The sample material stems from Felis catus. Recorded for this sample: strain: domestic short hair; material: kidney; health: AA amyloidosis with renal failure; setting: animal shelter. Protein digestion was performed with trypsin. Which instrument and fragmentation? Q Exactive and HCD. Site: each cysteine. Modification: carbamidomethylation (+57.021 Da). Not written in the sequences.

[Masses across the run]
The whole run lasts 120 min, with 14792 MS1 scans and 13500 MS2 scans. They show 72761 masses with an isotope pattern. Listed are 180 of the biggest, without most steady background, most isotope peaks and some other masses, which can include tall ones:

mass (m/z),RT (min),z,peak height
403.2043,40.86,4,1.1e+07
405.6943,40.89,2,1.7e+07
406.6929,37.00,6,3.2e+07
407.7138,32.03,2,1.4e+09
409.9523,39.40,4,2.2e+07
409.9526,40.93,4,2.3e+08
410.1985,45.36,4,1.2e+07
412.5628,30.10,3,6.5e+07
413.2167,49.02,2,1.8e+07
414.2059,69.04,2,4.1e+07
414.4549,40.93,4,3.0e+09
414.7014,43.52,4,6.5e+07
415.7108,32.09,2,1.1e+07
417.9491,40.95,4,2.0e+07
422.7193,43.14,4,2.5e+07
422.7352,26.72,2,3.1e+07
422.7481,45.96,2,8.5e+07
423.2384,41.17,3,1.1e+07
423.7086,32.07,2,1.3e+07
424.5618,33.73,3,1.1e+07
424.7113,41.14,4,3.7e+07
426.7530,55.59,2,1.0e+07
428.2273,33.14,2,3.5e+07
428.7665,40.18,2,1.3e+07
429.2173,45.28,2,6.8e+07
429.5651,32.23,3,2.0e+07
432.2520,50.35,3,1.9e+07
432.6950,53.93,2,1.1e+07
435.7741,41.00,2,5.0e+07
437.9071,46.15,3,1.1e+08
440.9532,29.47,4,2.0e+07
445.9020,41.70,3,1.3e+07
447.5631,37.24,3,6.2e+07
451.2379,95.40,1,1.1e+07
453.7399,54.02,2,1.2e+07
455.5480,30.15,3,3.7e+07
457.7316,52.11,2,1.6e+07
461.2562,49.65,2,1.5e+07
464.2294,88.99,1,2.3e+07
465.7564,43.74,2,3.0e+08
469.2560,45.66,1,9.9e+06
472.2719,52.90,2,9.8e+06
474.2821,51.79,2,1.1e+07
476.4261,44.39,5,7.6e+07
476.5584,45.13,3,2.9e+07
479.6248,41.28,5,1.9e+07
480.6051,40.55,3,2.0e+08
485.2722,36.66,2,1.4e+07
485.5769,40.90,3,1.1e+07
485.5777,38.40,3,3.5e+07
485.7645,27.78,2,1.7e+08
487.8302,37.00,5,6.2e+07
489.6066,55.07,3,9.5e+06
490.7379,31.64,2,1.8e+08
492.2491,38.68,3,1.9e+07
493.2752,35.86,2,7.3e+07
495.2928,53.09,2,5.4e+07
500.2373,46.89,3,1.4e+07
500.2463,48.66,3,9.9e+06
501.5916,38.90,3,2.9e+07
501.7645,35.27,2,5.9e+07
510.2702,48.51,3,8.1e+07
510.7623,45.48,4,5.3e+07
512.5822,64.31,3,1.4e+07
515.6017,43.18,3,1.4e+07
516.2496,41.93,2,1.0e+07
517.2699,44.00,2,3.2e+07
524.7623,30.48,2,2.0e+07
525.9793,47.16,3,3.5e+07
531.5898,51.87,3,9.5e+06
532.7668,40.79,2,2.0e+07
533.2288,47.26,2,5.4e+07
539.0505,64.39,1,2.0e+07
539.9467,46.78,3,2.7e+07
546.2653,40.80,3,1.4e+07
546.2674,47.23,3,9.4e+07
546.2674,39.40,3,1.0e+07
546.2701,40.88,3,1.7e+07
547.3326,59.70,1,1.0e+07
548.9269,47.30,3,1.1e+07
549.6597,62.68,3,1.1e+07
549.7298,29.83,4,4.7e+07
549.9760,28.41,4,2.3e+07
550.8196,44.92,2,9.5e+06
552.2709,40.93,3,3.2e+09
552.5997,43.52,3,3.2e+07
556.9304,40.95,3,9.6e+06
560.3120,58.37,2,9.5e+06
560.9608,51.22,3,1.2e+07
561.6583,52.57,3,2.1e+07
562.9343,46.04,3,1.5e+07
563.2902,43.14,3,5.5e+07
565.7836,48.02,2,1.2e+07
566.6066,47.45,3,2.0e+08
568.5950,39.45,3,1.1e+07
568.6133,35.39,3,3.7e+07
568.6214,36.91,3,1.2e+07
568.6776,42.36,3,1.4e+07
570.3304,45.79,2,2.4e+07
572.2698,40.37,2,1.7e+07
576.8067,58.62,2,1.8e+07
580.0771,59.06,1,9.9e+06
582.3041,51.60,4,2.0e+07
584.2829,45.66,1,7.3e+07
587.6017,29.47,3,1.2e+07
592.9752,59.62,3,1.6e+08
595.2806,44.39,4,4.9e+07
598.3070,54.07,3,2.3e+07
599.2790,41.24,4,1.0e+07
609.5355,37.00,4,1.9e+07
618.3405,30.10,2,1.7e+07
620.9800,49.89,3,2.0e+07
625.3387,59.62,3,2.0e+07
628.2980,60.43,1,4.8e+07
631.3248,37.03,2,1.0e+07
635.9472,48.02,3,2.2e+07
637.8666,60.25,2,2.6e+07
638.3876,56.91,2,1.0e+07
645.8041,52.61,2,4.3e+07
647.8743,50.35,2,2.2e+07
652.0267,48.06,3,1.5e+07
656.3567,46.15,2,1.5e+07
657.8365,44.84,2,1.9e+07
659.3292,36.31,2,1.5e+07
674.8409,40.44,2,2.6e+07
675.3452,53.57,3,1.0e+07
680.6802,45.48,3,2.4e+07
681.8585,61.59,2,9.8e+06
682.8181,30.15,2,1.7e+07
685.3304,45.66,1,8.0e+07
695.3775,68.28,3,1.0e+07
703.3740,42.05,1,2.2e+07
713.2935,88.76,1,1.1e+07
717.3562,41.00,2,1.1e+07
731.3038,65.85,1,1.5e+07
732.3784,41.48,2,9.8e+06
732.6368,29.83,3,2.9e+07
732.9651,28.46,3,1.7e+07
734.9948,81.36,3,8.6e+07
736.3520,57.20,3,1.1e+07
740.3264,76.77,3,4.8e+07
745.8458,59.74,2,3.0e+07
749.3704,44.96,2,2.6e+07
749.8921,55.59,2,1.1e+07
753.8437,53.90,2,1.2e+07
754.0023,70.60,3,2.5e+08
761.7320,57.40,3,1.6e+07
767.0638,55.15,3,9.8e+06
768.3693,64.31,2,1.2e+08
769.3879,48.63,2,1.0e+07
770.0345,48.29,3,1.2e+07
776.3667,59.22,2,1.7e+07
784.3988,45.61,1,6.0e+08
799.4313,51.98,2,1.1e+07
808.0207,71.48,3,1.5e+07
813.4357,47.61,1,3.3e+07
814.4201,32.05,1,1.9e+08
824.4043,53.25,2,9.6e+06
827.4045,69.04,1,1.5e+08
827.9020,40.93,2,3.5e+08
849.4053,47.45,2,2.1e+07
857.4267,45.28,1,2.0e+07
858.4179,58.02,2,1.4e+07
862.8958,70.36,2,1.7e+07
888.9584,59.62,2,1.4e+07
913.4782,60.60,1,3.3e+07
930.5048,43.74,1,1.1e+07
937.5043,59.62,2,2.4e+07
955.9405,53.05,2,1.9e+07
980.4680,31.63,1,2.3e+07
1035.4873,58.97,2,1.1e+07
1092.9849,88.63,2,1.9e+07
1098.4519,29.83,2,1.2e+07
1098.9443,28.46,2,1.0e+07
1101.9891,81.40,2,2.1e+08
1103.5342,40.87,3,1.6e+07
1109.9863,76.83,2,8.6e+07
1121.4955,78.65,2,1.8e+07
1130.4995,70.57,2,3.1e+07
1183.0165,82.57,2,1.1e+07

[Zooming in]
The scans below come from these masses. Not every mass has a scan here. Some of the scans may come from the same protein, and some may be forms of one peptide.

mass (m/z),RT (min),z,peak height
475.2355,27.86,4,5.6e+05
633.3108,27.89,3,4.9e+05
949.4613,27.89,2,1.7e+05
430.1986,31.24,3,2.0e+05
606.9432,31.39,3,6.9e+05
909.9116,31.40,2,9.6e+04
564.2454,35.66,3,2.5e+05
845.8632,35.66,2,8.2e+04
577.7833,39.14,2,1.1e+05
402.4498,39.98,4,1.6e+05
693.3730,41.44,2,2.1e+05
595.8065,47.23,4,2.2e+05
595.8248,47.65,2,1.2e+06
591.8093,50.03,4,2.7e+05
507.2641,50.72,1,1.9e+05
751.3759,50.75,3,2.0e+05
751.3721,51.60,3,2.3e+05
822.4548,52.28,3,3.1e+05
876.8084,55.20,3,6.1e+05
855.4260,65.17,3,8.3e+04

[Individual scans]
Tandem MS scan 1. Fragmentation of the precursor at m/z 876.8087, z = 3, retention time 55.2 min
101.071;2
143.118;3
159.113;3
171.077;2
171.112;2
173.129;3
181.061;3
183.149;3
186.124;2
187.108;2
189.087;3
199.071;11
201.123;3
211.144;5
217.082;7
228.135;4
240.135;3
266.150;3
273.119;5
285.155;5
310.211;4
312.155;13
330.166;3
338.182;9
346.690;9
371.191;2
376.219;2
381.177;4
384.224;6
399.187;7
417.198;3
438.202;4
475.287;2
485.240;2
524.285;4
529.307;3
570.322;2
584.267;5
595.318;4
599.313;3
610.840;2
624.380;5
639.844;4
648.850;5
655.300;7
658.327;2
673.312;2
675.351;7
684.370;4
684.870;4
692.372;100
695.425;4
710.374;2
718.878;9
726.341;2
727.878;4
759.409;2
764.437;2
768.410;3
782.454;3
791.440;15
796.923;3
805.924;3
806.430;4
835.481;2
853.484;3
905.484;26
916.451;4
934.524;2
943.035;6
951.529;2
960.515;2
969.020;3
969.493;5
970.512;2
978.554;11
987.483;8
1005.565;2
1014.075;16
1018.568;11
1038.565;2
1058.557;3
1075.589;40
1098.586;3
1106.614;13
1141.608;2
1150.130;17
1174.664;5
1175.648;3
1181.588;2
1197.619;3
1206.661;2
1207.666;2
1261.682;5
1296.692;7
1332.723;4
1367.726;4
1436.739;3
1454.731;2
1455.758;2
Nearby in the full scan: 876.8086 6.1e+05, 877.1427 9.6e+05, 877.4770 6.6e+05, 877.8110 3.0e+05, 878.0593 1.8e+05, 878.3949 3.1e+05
Assignment: ESLSGQAASRPLVASVGLNVPASVRY
Confidence in the match: 99%
Other possibilities: none
Source protein: Cytochrome b-c1 complex subunit Rieske, mitochondrial (UQCRFS1, A0ABI7W692)
Identified fragments: 101.071 = immonium Q, 143.118 = internal VA-CO, 159.113 = internal SV-CO, 171.112 = internal VA, 173.129 = internal SL-CO, 183.149 = internal PL-CO, 187.108 = internal SV, 189.087 = a_2, 199.071 = b_2-H2O, 201.123 = internal SL, 211.144 = internal PL, 217.082 = b_2, 228.135 = internal LN, 273.119 = internal SGQ, 285.155 = internal GLN, 310.211 = internal PLV, 312.155 = b_3-H2O, 330.166 = b_3, 338.182 = y_2, 346.690 = y_6++, 384.224 = internal VGLN, 399.187 = b_4-H2O, 417.198 = b_4, 485.240 = b_10-H2O++, 524.285 = y_4, 584.267 = b_6-H2O, 595.318 = y_5, 599.313 = b_12++, 639.844 = b_13-H2O++, 648.850 = b_13++, 655.300 = b_7-H2O, 673.312 = b_7, 675.351 = y_6-NH3, 684.370 = b_14++, 684.870 = b_14++ 13C, 692.372 = y_6, 718.878 = b_15-H2O++, 726.341 = b_8-H2O, 727.878 = b_15++, 764.437 = y_15-NH3++, 768.410 = b_16-H2O++, 791.440 = y_7, 796.923 = b_17-H2O++, 805.924 = b_17++, 806.430 = b_17++ 13C, 905.484 = y_8, 934.524 = y_18-NH3++, 943.035 = y_18++, 960.515 = b_20-NH3++, 969.020 = b_20++, 978.554 = y_19++, 987.483 = b_10, 1005.565 = y_20-NH3++, 1014.075 = y_20++, 1018.568 = y_9, 1058.557 = y_10-NH3, 1075.589 = y_10, 1106.614 = y_22++, 1141.608 = y_23-NH3++, 1150.130 = y_23++, 1174.664 = y_11, 1197.619 = b_12, 1206.661 = y_24++, 1261.682 = y_12, 1296.692 = b_13, 1332.723 = y_13, 1367.726 = b_14, 1436.739 = b_15-H2O

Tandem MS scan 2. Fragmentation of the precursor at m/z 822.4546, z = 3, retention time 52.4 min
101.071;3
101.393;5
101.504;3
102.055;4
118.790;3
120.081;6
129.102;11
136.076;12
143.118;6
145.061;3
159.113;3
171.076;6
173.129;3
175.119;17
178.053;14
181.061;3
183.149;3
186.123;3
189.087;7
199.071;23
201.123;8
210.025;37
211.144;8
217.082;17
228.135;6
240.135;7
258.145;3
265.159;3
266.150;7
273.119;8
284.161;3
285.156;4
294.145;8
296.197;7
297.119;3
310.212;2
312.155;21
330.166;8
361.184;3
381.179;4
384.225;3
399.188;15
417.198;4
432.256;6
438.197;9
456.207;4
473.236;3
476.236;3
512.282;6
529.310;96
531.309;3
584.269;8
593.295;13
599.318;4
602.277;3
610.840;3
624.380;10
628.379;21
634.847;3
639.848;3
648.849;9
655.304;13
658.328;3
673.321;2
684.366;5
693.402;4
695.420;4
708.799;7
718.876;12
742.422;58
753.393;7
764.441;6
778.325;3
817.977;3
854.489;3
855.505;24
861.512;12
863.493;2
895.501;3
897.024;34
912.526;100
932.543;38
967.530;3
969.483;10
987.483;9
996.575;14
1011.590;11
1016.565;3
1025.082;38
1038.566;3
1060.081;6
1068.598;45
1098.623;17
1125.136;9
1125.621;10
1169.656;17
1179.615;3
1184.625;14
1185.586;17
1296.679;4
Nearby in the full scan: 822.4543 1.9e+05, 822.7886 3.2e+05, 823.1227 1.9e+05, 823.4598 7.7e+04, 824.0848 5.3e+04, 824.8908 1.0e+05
Relative to scan 1, the neutral mass is about 163.06 Da lighter. Shared peaks include that scan's b_3, b_4, b_7, b_10, b_12++, b_13, b_13++ and b_14++. Moved by the same mass, divided by the ion's charge: scan 1's y_2 to 175.119 (y_1 here), y_5 to 432.256 (y_4 here), y_6 to 529.310 (y_5 here), y_6++ to 265.159 (y_5++ here), y_7 to 628.379 (y_6 here).
Assignment: ESLSGQAASRPLVASVGLNVPASVR
Confidence in the match: 99%
Other possibilities: none
Source protein: Cytochrome b-c1 complex subunit Rieske, mitochondrial (UQCRFS1, A0ABI7W692)
Identified fragments: 101.071 = immonium Q, 102.055 = a_1, 145.061 = internal SG, 173.129 = internal SL-CO, 175.119 = y_1, 183.149 = internal PL-CO, 189.087 = a_2, 199.071 = b_2-H2O, 201.123 = internal SL, 211.144 = internal PL, 217.082 = b_2, 228.135 = internal LN, 240.135 = internal LSG-H2O, 258.145 = internal LSG, 265.159 = y_5++, 273.119 = internal SGQ, 285.156 = internal GLN, 310.212 = internal PLV, 312.155 = b_3-H2O, 330.166 = b_3, 384.225 = internal VGLN, 399.188 = b_4-H2O, 417.198 = b_4, 432.256 = y_4, 456.207 = b_5-H2O, 512.282 = y_5-NH3, 529.310 = y_5, 584.269 = b_6-H2O, 599.318 = b_12++, 602.277 = b_6, 628.379 = y_6, 639.848 = b_13-H2O++, 648.849 = b_13++, 655.304 = b_7-H2O, 673.321 = b_7, 684.366 = b_14++, 718.876 = b_15-H2O++, 742.422 = y_7, 855.505 = y_8, 861.512 = y_17++, 895.501 = y_9-NH3, 897.024 = y_18++, 912.526 = y_9, 932.543 = y_19++, 969.483 = b_10-H2O, 987.483 = b_10, 996.575 = y_20++, 1011.590 = y_10, 1016.565 = y_21-NH3++, 1025.082 = y_21++, 1060.081 = y_22-NH3++, 1068.598 = y_22++, 1098.623 = y_11, 1125.136 = y_23++, 1169.656 = y_12, 1179.615 = b_12-H2O, 1296.679 = b_13

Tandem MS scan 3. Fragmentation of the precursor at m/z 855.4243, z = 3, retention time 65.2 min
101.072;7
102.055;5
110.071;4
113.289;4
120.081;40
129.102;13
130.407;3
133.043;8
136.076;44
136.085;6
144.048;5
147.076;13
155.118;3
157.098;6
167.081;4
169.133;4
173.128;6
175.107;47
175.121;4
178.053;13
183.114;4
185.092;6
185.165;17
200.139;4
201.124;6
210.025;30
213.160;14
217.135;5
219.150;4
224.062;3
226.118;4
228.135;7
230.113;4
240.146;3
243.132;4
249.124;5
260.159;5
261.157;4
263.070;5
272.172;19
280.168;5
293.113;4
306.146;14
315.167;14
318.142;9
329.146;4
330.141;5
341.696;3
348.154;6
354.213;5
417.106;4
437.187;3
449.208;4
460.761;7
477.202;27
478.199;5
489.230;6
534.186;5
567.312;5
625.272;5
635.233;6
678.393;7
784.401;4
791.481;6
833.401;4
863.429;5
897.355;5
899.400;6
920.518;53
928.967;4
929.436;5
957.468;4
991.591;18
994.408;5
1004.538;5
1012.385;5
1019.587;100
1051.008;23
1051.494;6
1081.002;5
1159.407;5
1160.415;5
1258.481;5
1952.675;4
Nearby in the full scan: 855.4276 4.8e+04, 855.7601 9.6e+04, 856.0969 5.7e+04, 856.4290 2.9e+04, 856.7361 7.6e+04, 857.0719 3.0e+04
Assignment: KGPAPLNLEVPSYEFTGDDM(ox)VIVG
Confidence in the match: 90%
Other possibilities: none
Source protein: Cytochrome b-c1 complex subunit Rieske, mitochondrial (UQCRFS1, A0ABI7W692)
Identified fragments: 102.055 = immonium E, 120.081 = immonium F, 136.076 = immonium Y, 157.098 = y_2-H2O, 175.107 = y_2, 226.118 = internal GPA, 306.146 = internal FTG, 330.141 = internal PSY-H2O, 348.154 = internal PSY, 354.213 = b_4, 460.761 = b_9++, 567.312 = internal PLNLE, 678.393 = b_7, 791.481 = b_8, 920.518 = b_9, 991.591 = a_10, 1019.587 = b_10, 1081.002 = b_20-NH3++

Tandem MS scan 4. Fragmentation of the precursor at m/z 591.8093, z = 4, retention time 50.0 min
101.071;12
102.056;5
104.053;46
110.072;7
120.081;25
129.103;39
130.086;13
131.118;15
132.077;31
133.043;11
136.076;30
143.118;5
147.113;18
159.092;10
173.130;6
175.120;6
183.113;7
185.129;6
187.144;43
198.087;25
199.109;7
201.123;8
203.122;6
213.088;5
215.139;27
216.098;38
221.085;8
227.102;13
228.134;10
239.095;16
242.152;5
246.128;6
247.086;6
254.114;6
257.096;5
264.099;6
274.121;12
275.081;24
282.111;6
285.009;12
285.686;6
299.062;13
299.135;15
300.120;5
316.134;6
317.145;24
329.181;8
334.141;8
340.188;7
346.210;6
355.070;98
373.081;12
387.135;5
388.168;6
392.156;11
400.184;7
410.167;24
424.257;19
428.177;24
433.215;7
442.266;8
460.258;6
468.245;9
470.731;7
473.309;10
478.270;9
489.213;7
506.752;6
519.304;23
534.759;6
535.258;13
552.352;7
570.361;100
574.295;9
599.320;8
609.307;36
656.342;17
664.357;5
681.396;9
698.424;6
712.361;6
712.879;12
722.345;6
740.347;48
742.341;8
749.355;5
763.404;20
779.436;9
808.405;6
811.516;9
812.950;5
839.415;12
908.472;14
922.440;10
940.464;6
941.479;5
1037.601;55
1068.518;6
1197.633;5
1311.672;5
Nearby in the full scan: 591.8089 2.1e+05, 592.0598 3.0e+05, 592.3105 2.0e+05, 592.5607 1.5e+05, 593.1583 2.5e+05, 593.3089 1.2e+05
Assignment: KFTTMMVTLNCPELQPPTKK
Confidence in the match: 99%
Other possibilities: none
Source protein: Gremlin-1 (GREM1, A0ABI7ZSN2)
Identified fragments: 101.071 = immonium Q, 102.056 = immonium E, 104.053 = immonium M, 120.081 = immonium F, 129.103 = y_1-H2O, 130.086 = y_1-NH3, 133.043 = immonium C(cam), 147.113 = y_1, 285.686 = y_5++, 316.134 = internal TTM-H2O, 329.181 = internal TLN, 334.141 = internal TTM, 340.188 = internal PEL, 387.135 = internal CPE, 388.168 = internal LNC, 424.257 = internal PPTK, 460.258 = b_4-H2O, 468.245 = internal PELQ, 470.731 = b_8++, 473.309 = y_4, 478.270 = b_4, 489.213 = internal TLNC, 519.304 = y_9++, 552.352 = y_5-H2O, 570.361 = y_5, 599.320 = y_10++, 609.307 = b_5, 656.342 = y_11++, 681.396 = y_6-NH3, 698.424 = y_6, 712.879 = y_12++, 722.345 = b_6-H2O, 740.347 = b_6, 763.404 = y_13++, 812.950 = y_14++, 839.415 = b_7, 940.464 = b_8, 1037.601 = y_9, 1197.633 = y_10, 1311.672 = y_11

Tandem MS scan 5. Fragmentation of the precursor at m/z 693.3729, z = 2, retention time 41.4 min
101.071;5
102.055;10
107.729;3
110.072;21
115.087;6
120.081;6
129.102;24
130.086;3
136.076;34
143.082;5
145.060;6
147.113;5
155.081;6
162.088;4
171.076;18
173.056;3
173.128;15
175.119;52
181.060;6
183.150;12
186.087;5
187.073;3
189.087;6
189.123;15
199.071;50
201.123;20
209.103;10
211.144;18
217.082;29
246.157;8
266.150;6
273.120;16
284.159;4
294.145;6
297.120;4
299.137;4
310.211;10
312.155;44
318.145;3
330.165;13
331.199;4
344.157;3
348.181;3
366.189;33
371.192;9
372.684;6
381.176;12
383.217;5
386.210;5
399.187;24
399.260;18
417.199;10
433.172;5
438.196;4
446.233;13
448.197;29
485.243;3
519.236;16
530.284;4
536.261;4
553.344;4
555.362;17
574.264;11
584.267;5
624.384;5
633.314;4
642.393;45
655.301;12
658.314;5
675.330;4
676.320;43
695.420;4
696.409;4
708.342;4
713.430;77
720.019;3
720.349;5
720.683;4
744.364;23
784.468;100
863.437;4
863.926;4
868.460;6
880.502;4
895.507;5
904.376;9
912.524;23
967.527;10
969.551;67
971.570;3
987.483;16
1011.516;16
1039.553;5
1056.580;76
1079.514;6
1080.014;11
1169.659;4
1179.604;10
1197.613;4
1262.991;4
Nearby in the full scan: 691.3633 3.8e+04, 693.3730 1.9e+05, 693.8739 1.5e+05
Relative to scan 2, this peptide measures about 1079.61 Da lighter. Shared peaks include scan 2's b_2, b_3, b_4 and b_10.
Assignment: ESLSGQAASRPLVA
Confidence in the match: 99%
Other possibilities: none
Source protein: Cytochrome b-c1 complex subunit Rieske, mitochondrial (UQCRFS1, A0ABI7W692)
Identified fragments: 101.071 = immonium Q, 102.055 = a_1, 115.087 = internal AA-CO, 143.082 = internal AA, 145.060 = internal SG, 173.128 = internal SL-CO, 183.150 = internal PL-CO, 186.087 = internal GQ, 189.087 = a_2, 189.123 = y_2, 199.071 = b_2-H2O, 201.123 = internal SL, 211.144 = internal PL, 217.082 = b_2, 273.120 = internal SGQ, 310.211 = internal PLV, 312.155 = b_3-H2O, 330.165 = b_3, 344.157 = internal SGQA, 399.187 = b_4-H2O, 399.260 = y_4, 417.199 = b_4, 485.243 = b_10-H2O++, 555.362 = y_5, 584.267 = b_6-H2O, 624.384 = y_6-H2O, 642.393 = y_6, 655.301 = b_7-H2O, 695.420 = y_7-H2O, 696.409 = y_7-NH3, 713.430 = y_7, 784.468 = y_8, 895.507 = y_9-NH3, 912.524 = y_9, 969.551 = y_10, 987.483 = b_10, 1039.553 = y_11-NH3, 1056.580 = y_11, 1169.659 = y_12, 1179.604 = b_12-H2O, 1197.613 = b_12

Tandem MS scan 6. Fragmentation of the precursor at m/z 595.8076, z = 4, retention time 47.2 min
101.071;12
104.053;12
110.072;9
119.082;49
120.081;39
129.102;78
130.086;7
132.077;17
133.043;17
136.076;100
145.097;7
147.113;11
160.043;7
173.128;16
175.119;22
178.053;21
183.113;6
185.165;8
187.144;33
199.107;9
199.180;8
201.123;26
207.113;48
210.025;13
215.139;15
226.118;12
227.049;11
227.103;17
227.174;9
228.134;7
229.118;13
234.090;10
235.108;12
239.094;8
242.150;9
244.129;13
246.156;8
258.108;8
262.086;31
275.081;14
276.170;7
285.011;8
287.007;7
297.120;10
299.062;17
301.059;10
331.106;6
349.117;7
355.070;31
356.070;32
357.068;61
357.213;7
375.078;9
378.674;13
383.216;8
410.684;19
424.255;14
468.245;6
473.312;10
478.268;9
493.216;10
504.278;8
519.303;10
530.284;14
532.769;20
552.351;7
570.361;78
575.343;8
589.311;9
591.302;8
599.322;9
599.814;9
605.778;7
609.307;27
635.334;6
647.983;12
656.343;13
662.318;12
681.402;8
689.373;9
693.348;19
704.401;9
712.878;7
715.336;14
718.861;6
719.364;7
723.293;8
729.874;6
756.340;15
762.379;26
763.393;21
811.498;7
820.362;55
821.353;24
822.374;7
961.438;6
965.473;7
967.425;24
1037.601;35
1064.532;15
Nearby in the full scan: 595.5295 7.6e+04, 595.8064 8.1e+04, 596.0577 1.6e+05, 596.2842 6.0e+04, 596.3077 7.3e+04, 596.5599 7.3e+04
Relative to scan 4, this peptide measures about 15.99 Da heavier. Shared peaks include that scan's y_4, y_5, y_9, y_9++, y_10++, y_11++, y_12++ and y_13++. Moved by the same mass: scan 4's b_6 to 756.340.
Assignment: KFTTMM(ox)VTLNCPELQPPTKK
Confidence in the match: 98%
Other possibilities: none
Source protein: Gremlin-1 (GREM1, A0ABI7ZSN2)
Identified fragments: 101.071 = immonium Q, 104.053 = immonium M, 120.081 = immonium F, 129.102 = y_1-H2O, 130.086 = y_1-NH3, 133.043 = immonium C(cam), 147.113 = y_1, 276.170 = b_2, 378.674 = b_6++, 424.255 = internal PPTK, 468.245 = internal PELQ, 473.312 = y_4, 478.268 = b_4, 519.303 = y_9++, 552.351 = y_5-H2O, 570.361 = y_5, 591.302 = y_15+++, 599.322 = y_10++, 609.307 = b_5, 656.343 = y_11++, 681.402 = y_6-NH3, 712.878 = y_12++, 756.340 = b_6, 763.393 = y_13++, 811.498 = y_7, 1037.601 = y_9
Likely interfering peptide: AYSDMREANYIGADKYFHAR, charge 4, m/z 595.28; its peaks: 175.119 = y_1, 235.108 = b_2, 246.156 = y_2, 383.216 = y_3, 530.284 = y_4, 693.348 = y_5, 1064.532 = y_9

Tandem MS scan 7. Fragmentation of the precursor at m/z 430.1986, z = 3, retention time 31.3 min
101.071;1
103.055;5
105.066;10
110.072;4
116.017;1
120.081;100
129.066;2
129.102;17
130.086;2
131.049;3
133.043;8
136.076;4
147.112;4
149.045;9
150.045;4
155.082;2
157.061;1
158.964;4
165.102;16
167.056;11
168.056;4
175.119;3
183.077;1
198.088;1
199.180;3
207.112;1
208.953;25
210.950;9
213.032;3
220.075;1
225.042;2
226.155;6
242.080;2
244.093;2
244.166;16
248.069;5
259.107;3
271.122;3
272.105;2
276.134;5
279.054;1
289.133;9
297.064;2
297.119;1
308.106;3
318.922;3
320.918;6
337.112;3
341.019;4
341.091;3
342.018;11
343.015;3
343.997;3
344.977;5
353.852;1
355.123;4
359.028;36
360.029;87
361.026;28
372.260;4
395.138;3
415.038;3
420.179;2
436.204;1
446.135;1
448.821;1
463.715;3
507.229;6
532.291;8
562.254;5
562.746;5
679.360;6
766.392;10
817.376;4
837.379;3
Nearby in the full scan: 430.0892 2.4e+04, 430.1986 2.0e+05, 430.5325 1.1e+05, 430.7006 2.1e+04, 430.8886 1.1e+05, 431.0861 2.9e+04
Assignment: FQSCSFCKPK
Confidence in the match: 99%
Other possibilities: none
Source protein: Gremlin-1 (GREM1, A0ABI7ZSN2)
Identified fragments: 101.071 = immonium Q, 120.081 = immonium F, 129.102 = y_1-H2O, 130.086 = y_1-NH3, 133.043 = immonium C(cam), 147.112 = y_1, 226.155 = y_2-H2O, 244.166 = y_2, 259.107 = b_2-NH3, 276.134 = b_2, 372.260 = y_3, 395.138 = internal CSF, 436.204 = internal FCK, 463.715 = y_7++, 507.229 = y_8++, 532.291 = y_4, 562.254 = y_9-H2O++, 679.360 = y_5, 766.392 = y_6

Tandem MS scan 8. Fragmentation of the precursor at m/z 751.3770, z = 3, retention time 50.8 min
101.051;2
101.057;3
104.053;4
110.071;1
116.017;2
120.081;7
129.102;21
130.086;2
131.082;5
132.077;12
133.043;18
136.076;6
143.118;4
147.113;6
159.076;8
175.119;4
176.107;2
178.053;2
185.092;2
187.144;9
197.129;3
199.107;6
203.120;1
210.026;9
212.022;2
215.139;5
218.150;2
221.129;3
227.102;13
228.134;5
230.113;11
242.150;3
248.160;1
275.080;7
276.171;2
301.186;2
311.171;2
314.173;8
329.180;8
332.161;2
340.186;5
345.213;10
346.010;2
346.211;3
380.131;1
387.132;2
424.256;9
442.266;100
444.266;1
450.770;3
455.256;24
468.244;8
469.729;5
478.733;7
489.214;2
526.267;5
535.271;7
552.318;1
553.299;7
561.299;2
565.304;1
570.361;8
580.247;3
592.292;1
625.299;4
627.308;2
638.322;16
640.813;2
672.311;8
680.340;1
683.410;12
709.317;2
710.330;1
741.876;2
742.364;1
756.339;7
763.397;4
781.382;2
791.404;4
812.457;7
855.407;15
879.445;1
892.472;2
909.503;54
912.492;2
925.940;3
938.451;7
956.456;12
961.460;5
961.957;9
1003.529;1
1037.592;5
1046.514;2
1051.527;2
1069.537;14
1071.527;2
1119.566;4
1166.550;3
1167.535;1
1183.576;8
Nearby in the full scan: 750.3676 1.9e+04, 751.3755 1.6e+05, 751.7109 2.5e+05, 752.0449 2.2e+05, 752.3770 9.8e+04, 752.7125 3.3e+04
Against scan 6, the neutral mass is about 128.09 Da lighter. Shared peaks include scan 6's b_2, b_6 and y_1. Shifted by that mass, divided by the ion's charge: scan 6's y_4 to 345.213 (y_3 here), y_5 to 442.266 (y_4 here), y_7 to 683.410 (y_6 here), y_9 to 909.503 (y_8 here), y_9++ to 455.256 (y_8++ here).
Assignment: KFTTM(ox)MVTLNCPELQPPTK
Confidence in the match: 95%
Other possibilities: none
Source protein: Gremlin-1 (GREM1, A0ABI7ZSN2)
Identified fragments: 104.053 = immonium M, 120.081 = immonium F, 129.102 = y_1-H2O, 130.086 = y_1-NH3, 133.043 = immonium C(cam), 147.113 = y_1, 187.144 = internal TL-CO, 197.129 = internal TL-H2O, 199.107 = internal PT, 215.139 = internal TL, 227.102 = internal PE, 228.134 = internal LN, 242.150 = internal LQ, 248.160 = y_2, 275.080 = internal NC, 276.171 = b_2, 311.171 = internal TLN-H2O, 329.180 = internal TLN, 332.161 = internal MVT, 340.186 = internal PEL, 345.213 = y_3, 380.131 = internal TM(ox)M, 387.132 = internal CPE, 424.256 = y_4-H2O, 442.266 = y_4, 455.256 = y_8++, 468.244 = internal PELQ, 469.729 = b_8-H2O++, 478.733 = b_8++, 489.214 = internal TLNC, 526.267 = b_9-H2O++, 535.271 = b_9++, 552.318 = y_5-H2O, 553.299 = y_5-NH3, 561.299 = b_5-CH4SO, 592.292 = b_10++, 625.299 = b_5, 672.311 = b_11++, 683.410 = y_6, 756.339 = b_6, 812.457 = y_7, 855.407 = b_7, 892.472 = y_8-NH3, 909.503 = y_8, 938.451 = y_16++, 956.456 = b_8, 1051.527 = b_9-H2O, 1069.537 = b_9, 1166.550 = b_10-NH3, 1183.576 = b_10

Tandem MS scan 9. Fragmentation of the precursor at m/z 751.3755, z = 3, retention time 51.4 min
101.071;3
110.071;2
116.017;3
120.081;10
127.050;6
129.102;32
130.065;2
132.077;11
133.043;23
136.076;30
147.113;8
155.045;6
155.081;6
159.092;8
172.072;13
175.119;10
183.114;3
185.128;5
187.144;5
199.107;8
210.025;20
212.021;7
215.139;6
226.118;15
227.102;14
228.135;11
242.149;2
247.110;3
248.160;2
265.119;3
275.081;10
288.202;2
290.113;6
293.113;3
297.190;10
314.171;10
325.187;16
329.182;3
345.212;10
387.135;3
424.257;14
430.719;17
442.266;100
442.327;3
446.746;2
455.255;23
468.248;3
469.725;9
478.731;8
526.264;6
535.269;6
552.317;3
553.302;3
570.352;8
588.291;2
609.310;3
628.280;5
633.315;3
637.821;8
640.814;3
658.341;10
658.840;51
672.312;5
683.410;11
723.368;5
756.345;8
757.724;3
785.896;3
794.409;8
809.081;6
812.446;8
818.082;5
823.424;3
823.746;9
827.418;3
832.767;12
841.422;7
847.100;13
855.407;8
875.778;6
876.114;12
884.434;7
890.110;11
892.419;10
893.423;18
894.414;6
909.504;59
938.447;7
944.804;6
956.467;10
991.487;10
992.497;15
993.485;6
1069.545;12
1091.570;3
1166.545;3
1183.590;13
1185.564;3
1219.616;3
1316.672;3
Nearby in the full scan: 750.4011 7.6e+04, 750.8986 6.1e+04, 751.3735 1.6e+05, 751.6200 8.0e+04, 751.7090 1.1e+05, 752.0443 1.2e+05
Same precursor as scan 8. A modification may sit on another residue here, which would move the fragments between the two sites. The peaks in common include scan 8's y_2, y_3, y_4, y_6, y_7, y_8, y_8++ and y_16++.
Assignment: KFTTMM(ox)VTLNCPELQPPTK
Confidence in the match: 80%
Other possibilities: KFTTM(ox)MVTLNCPELQPPTK (confidence 20%)
These differ only in where the modification sits.
Source protein: Gremlin-1 (GREM1, A0ABI7ZSN2)
Identified fragments (top candidate): 101.071 = immonium Q, 120.081 = immonium F, 129.102 = y_1-H2O, 133.043 = immonium C(cam), 147.113 = y_1, 248.160 = y_2, 329.182 = internal TLN, 345.212 = y_3, 387.135 = internal CPE, 424.257 = y_4-H2O, 442.266 = y_4, 446.746 = y_8-NH3++, 455.255 = y_8++, 468.248 = internal PELQ, 469.725 = b_8-H2O++, 478.731 = b_8++, 526.264 = b_9-H2O++, 535.269 = b_9++, 552.317 = y_5-H2O, 553.302 = y_5-NH3, 609.310 = b_5, 672.312 = b_11++, 683.410 = y_6, 756.345 = b_6, 812.446 = y_7, 827.418 = a_7, 855.407 = b_7, 909.504 = y_8, 938.447 = y_16++, 956.467 = b_8, 1069.545 = b_9, 1166.545 = b_10-NH3, 1183.590 = b_10

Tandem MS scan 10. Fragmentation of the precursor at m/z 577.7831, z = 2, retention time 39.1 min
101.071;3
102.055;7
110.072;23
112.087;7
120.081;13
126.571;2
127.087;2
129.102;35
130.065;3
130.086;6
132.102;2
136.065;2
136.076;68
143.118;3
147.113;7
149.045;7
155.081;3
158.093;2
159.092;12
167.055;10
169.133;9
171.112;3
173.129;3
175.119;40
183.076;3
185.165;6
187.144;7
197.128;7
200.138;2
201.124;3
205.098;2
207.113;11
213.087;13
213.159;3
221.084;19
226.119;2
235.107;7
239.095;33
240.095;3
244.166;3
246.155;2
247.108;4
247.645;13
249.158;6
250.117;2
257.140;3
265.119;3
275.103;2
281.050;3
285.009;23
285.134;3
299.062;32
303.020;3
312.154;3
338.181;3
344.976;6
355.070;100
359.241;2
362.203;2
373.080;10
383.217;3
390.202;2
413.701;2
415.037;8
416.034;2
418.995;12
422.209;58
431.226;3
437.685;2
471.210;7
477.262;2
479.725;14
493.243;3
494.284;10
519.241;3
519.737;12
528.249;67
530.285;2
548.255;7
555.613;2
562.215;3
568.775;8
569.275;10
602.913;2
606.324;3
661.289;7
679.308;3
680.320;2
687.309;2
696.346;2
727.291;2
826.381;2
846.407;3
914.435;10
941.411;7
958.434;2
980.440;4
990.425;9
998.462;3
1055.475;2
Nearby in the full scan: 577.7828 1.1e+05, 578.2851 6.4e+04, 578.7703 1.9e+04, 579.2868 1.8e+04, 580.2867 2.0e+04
Assignment: VPDFSDYRR
Confidence in the match: 99%
Other possibilities: none
Source protein: Cytochrome b-c1 complex subunit Rieske, mitochondrial (UQCRFS1, A0ABI7W692)
Identified fragments: 112.087 = immonium R-NH3, 120.081 = immonium F, 136.076 = immonium Y, 158.093 = y_1-NH3, 169.133 = a_2, 175.119 = y_1, 197.128 = b_2, 312.154 = b_3, 413.701 = y_6-NH3++, 422.209 = y_6++, 471.210 = y_7-NH3++, 477.262 = y_3-NH3, 479.725 = y_7++, 494.284 = y_3, 519.241 = y_8-H2O++, 519.737 = y_8-NH3++, 528.249 = y_8++, 562.215 = internal PDFSD, 568.775 = parent-H2O++, 569.275 = parent-NH3++, 661.289 = b_6, 679.308 = y_5-NH3, 696.346 = y_5, 826.381 = y_6-NH3, 941.411 = y_7-NH3, 958.434 = y_7, 980.440 = b_8, 1055.475 = y_8

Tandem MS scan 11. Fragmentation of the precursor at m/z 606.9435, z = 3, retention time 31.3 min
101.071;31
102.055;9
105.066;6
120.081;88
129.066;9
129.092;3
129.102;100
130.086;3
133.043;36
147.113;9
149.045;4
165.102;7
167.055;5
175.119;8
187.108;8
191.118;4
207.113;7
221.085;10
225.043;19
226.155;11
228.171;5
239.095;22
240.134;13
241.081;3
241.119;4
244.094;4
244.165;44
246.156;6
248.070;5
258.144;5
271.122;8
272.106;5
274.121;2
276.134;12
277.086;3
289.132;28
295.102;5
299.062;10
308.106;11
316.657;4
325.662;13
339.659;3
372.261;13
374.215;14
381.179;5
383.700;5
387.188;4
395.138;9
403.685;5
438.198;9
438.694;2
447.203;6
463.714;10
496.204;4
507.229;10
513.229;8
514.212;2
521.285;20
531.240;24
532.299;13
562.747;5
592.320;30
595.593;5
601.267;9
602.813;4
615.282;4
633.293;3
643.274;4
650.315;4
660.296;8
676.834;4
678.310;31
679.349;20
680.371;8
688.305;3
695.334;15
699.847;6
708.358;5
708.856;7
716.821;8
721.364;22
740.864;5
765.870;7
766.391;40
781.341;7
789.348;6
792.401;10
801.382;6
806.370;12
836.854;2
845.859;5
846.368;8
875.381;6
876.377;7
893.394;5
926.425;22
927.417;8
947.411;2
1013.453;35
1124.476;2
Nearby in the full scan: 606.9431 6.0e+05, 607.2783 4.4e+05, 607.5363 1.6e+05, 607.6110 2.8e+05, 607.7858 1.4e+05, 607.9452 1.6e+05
Compared with scan 7, this peptide measures about 530.23 Da heavier. Shared peaks include scan 7's y_1, y_2, y_3, y_6, y_7++ and y_8++. Moved by the same mass: scan 7's b_2 to 806.370 (b_7 here).
Assignment: KEEGSFQSCSFCKPK
Confidence in the match: 99%
Other possibilities: none
Source protein: Gremlin-1 (GREM1, A0ABI7ZSN2)
Identified fragments: 101.071 = immonium Q, 102.055 = immonium E, 120.081 = immonium F, 129.102 = y_1-H2O, 130.086 = y_1-NH3, 133.043 = immonium C(cam), 147.113 = y_1, 226.155 = y_2-H2O, 240.134 = b_2-H2O, 241.119 = b_2-NH3, 244.165 = y_2, 248.070 = internal SC, 258.144 = b_2, 276.134 = internal FQ, 289.132 = internal CK, 308.106 = internal FC, 339.659 = b_6++, 372.261 = y_3, 383.700 = y_6++, 387.188 = b_3, 395.138 = internal CSF, 403.685 = b_7++, 438.198 = b_8-H2O++, 438.694 = b_8-NH3++, 447.203 = b_8++, 463.714 = y_7++, 507.229 = y_8++, 513.229 = b_5-H2O, 514.212 = b_5-NH3, 531.240 = b_5, 562.747 = y_9-NH3++, 601.267 = parent-NH3+++, 650.315 = a_6, 660.296 = b_6-H2O, 678.310 = b_6, 688.305 = y_11++, 716.821 = y_12++, 766.391 = y_6, 781.341 = y_13++, 789.348 = b_7-NH3, 806.370 = b_7, 836.854 = b_14++, 845.859 = y_14++, 846.368 = y_14++ 13C, 875.381 = b_8-H2O, 876.377 = b_8-NH3, 893.394 = b_8, 926.425 = y_7, 1013.453 = y_8, 1124.476 = y_9-NH3

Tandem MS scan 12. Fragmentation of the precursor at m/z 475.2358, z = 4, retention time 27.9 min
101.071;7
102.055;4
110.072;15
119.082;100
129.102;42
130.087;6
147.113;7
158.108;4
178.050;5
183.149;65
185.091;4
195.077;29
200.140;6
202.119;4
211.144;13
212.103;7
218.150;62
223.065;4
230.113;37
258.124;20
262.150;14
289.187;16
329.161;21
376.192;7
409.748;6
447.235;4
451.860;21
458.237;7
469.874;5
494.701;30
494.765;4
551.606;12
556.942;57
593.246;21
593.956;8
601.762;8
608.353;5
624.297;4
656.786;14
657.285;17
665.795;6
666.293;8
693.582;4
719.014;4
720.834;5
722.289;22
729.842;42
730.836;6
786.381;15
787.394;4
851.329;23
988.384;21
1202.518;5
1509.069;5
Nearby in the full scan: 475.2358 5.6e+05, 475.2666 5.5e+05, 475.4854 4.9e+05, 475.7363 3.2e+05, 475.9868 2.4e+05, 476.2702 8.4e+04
Assignment: TQPLKQTIHEEGCNSR
Confidence in the match: 99%
Other possibilities: none
Source protein: Gremlin-1 (GREM1, A0ABI7ZSN2)
Identified fragments: 101.071 = immonium Q, 102.055 = immonium E, 110.072 = immonium H, 183.149 = internal PL-CO, 202.119 = a_2, 211.144 = internal PL, 212.103 = b_2-H2O, 230.113 = b_2, 262.150 = y_2, 376.192 = y_3, 494.701 = y_8++, 556.942 = y_14+++, 593.246 = y_5, 601.762 = y_10++, 656.786 = y_11-H2O++, 657.285 = y_11-NH3++, 665.795 = y_11++, 666.293 = y_11++ 13C, 720.834 = y_12-H2O++, 722.289 = y_6, 729.842 = y_12++, 786.381 = y_13++, 851.329 = y_7, 988.384 = y_8, 1202.518 = y_10

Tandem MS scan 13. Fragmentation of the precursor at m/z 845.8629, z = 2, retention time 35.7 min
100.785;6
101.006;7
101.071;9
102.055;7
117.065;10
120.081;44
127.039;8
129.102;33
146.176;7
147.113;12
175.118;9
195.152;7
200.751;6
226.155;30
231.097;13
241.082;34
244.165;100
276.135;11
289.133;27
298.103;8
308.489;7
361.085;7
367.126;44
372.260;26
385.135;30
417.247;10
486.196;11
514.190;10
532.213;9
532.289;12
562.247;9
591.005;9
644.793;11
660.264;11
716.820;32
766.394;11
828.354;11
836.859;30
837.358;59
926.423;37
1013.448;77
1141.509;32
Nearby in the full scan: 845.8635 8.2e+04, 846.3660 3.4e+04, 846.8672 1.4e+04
Compared with scan 11, the neutral mass is about 128.10 Da lighter. The peaks in common include that scan's y_1, y_2, y_3, y_6, y_7, y_8 and y_12++.
Assignment: EEGSFQSCSFCKPK
Confidence in the match: 99%
Other possibilities: none
Source protein: Gremlin-1 (GREM1, A0ABI7ZSN2)
Identified fragments: 101.071 = immonium Q, 102.055 = a_1, 120.081 = immonium F, 129.102 = y_1-H2O, 147.113 = y_1, 226.155 = y_2-H2O, 231.097 = a_2, 241.082 = b_2-H2O, 244.165 = y_2, 276.135 = internal FQ, 289.133 = internal CK, 298.103 = b_3-H2O, 372.260 = y_3, 385.135 = b_4-H2O, 532.289 = y_4, 562.247 = y_9-H2O++, 644.793 = y_10++, 660.264 = b_6-H2O, 716.820 = y_12++, 766.394 = y_6, 836.859 = parent-H2O++, 837.358 = parent-NH3++, 926.423 = y_7, 1013.448 = y_8, 1141.509 = y_9

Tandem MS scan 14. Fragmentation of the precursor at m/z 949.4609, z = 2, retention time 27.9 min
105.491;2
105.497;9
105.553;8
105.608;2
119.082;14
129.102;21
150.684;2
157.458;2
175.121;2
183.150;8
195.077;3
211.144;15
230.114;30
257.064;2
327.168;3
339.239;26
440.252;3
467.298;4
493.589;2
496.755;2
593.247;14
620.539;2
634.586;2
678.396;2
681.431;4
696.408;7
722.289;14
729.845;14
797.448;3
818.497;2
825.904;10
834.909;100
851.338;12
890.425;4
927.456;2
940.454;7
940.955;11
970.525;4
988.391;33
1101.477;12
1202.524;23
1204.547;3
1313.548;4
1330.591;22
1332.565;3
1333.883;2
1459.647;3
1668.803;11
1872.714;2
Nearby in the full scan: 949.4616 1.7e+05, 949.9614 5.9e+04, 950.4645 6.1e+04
Same neutral mass as scan 12, in a different charge state and at about the same time. Recurring here: that scan's b_2, y_5, y_6, y_7, y_8, y_10 and y_12++.
Assignment: TQPLKQTIHEEGCNSR
Confidence in the match: 99%
Other possibilities: none
Source protein: Gremlin-1 (GREM1, A0ABI7ZSN2)
Identified fragments: 175.121 = y_1, 183.150 = internal PL-CO, 211.144 = internal PL, 230.114 = b_2, 327.168 = b_3, 339.239 = internal PLK, 440.252 = b_4, 467.298 = internal QPLK, 593.247 = y_5, 678.396 = b_6-H2O, 681.431 = internal PLKQTI, 696.408 = b_6, 722.289 = y_6, 729.845 = y_12++, 797.448 = b_7, 825.904 = y_14-H2O++, 834.909 = y_14++, 851.338 = y_7, 890.425 = y_15-NH3++, 940.454 = parent-H2O++, 940.955 = parent-NH3++, 988.391 = y_8, 1101.477 = y_9, 1202.524 = y_10, 1313.548 = y_11-NH3, 1330.591 = y_11, 1668.803 = y_14

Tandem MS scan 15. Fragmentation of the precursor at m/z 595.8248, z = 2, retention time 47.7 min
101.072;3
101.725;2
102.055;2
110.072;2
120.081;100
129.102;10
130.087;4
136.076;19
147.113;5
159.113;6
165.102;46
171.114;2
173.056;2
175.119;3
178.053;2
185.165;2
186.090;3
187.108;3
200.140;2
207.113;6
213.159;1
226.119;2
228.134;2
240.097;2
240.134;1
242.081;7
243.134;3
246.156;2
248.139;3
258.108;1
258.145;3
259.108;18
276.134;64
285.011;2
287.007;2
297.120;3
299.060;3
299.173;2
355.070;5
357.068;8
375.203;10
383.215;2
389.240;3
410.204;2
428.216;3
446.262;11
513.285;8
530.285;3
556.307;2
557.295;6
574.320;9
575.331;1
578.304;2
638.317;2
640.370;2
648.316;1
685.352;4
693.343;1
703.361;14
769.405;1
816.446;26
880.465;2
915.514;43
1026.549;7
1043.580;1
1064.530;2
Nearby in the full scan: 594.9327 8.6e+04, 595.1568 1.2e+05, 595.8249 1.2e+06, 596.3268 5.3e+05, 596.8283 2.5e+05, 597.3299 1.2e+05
Assignment: FQVLEQGLEK
Confidence in the match: 99%
Other possibilities: none
Source protein: Olfactomedin-like domain-containing protein (OLFML1, A0ABI7ZG61)
Identified fragments: 101.072 = immonium Q, 102.055 = immonium E, 120.081 = immonium F, 129.102 = y_1-H2O, 130.087 = y_1-NH3, 147.113 = y_1, 171.114 = internal GL, 185.165 = internal VL-CO, 200.140 = internal QV-CO, 213.159 = internal VL, 228.134 = internal QV, 240.097 = internal EQ-H2O, 243.134 = internal LE, 248.139 = a_2, 258.108 = internal EQ, 258.145 = y_2-H2O, 259.108 = b_2-NH3, 276.134 = b_2, 299.173 = internal QGL, 375.203 = b_3, 389.240 = y_3, 428.216 = internal LEQG, 446.262 = y_4, 513.285 = y_9-H2O++, 556.307 = y_5-H2O, 557.295 = y_5-NH3, 574.320 = y_5, 685.352 = y_6-H2O, 703.361 = y_6, 816.446 = y_7, 915.514 = y_8, 1026.549 = y_9-NH3, 1043.580 = y_9

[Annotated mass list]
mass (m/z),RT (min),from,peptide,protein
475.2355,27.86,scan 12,TQPLKQTIHEEGCNSR,GREM1
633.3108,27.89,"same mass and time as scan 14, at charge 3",TQPLKQTIHEEGCNSR,GREM1
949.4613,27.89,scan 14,TQPLKQTIHEEGCNSR,GREM1
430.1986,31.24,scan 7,FQSCSFCKPK,GREM1
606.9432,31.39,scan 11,KEEGSFQSCSFCKPK,GREM1
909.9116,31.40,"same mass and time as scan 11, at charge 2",KEEGSFQSCSFCKPK,GREM1
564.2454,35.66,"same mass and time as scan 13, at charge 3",EEGSFQSCSFCKPK,GREM1
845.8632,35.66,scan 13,EEGSFQSCSFCKPK,GREM1
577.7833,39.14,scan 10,VPDFSDYRR,UQCRFS1
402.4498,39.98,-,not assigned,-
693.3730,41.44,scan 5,ESLSGQAASRPLVA,UQCRFS1
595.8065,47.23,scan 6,KFTTMM(ox)VTLNCPELQPPTKK,GREM1
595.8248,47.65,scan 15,FQVLEQGLEK,OLFML1
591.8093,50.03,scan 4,KFTTMMVTLNCPELQPPTKK,GREM1
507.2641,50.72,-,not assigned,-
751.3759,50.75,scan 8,KFTTM(ox)MVTLNCPELQPPTK,GREM1
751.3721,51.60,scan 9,KFTTMM(ox)VTLNCPELQPPTK (site uncertain),GREM1
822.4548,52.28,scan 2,ESLSGQAASRPLVASVGLNVPASVR,UQCRFS1
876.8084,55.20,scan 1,ESLSGQAASRPLVASVGLNVPASVRY,UQCRFS1
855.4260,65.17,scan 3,KGPAPLNLEVPSYEFTGDDM(ox)VIVG,UQCRFS1

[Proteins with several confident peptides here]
- Scans 1, 2, 3, 5 and 10: 5 peptides of Cytochrome b-c1 complex subunit Rieske, mitochondrial (UQCRFS1, A0ABI7W692). These scans cover residues 53-78, 85-93 and 251-274 of its 274 residues.
- Scans 4, 6, 7, 8, 9, 11, 12, 13 and 14: 6 peptides of Gremlin-1 (GREM1, A0ABI7ZSN2). These scans cover residues 152-167 and 189-223 of its 240 residues.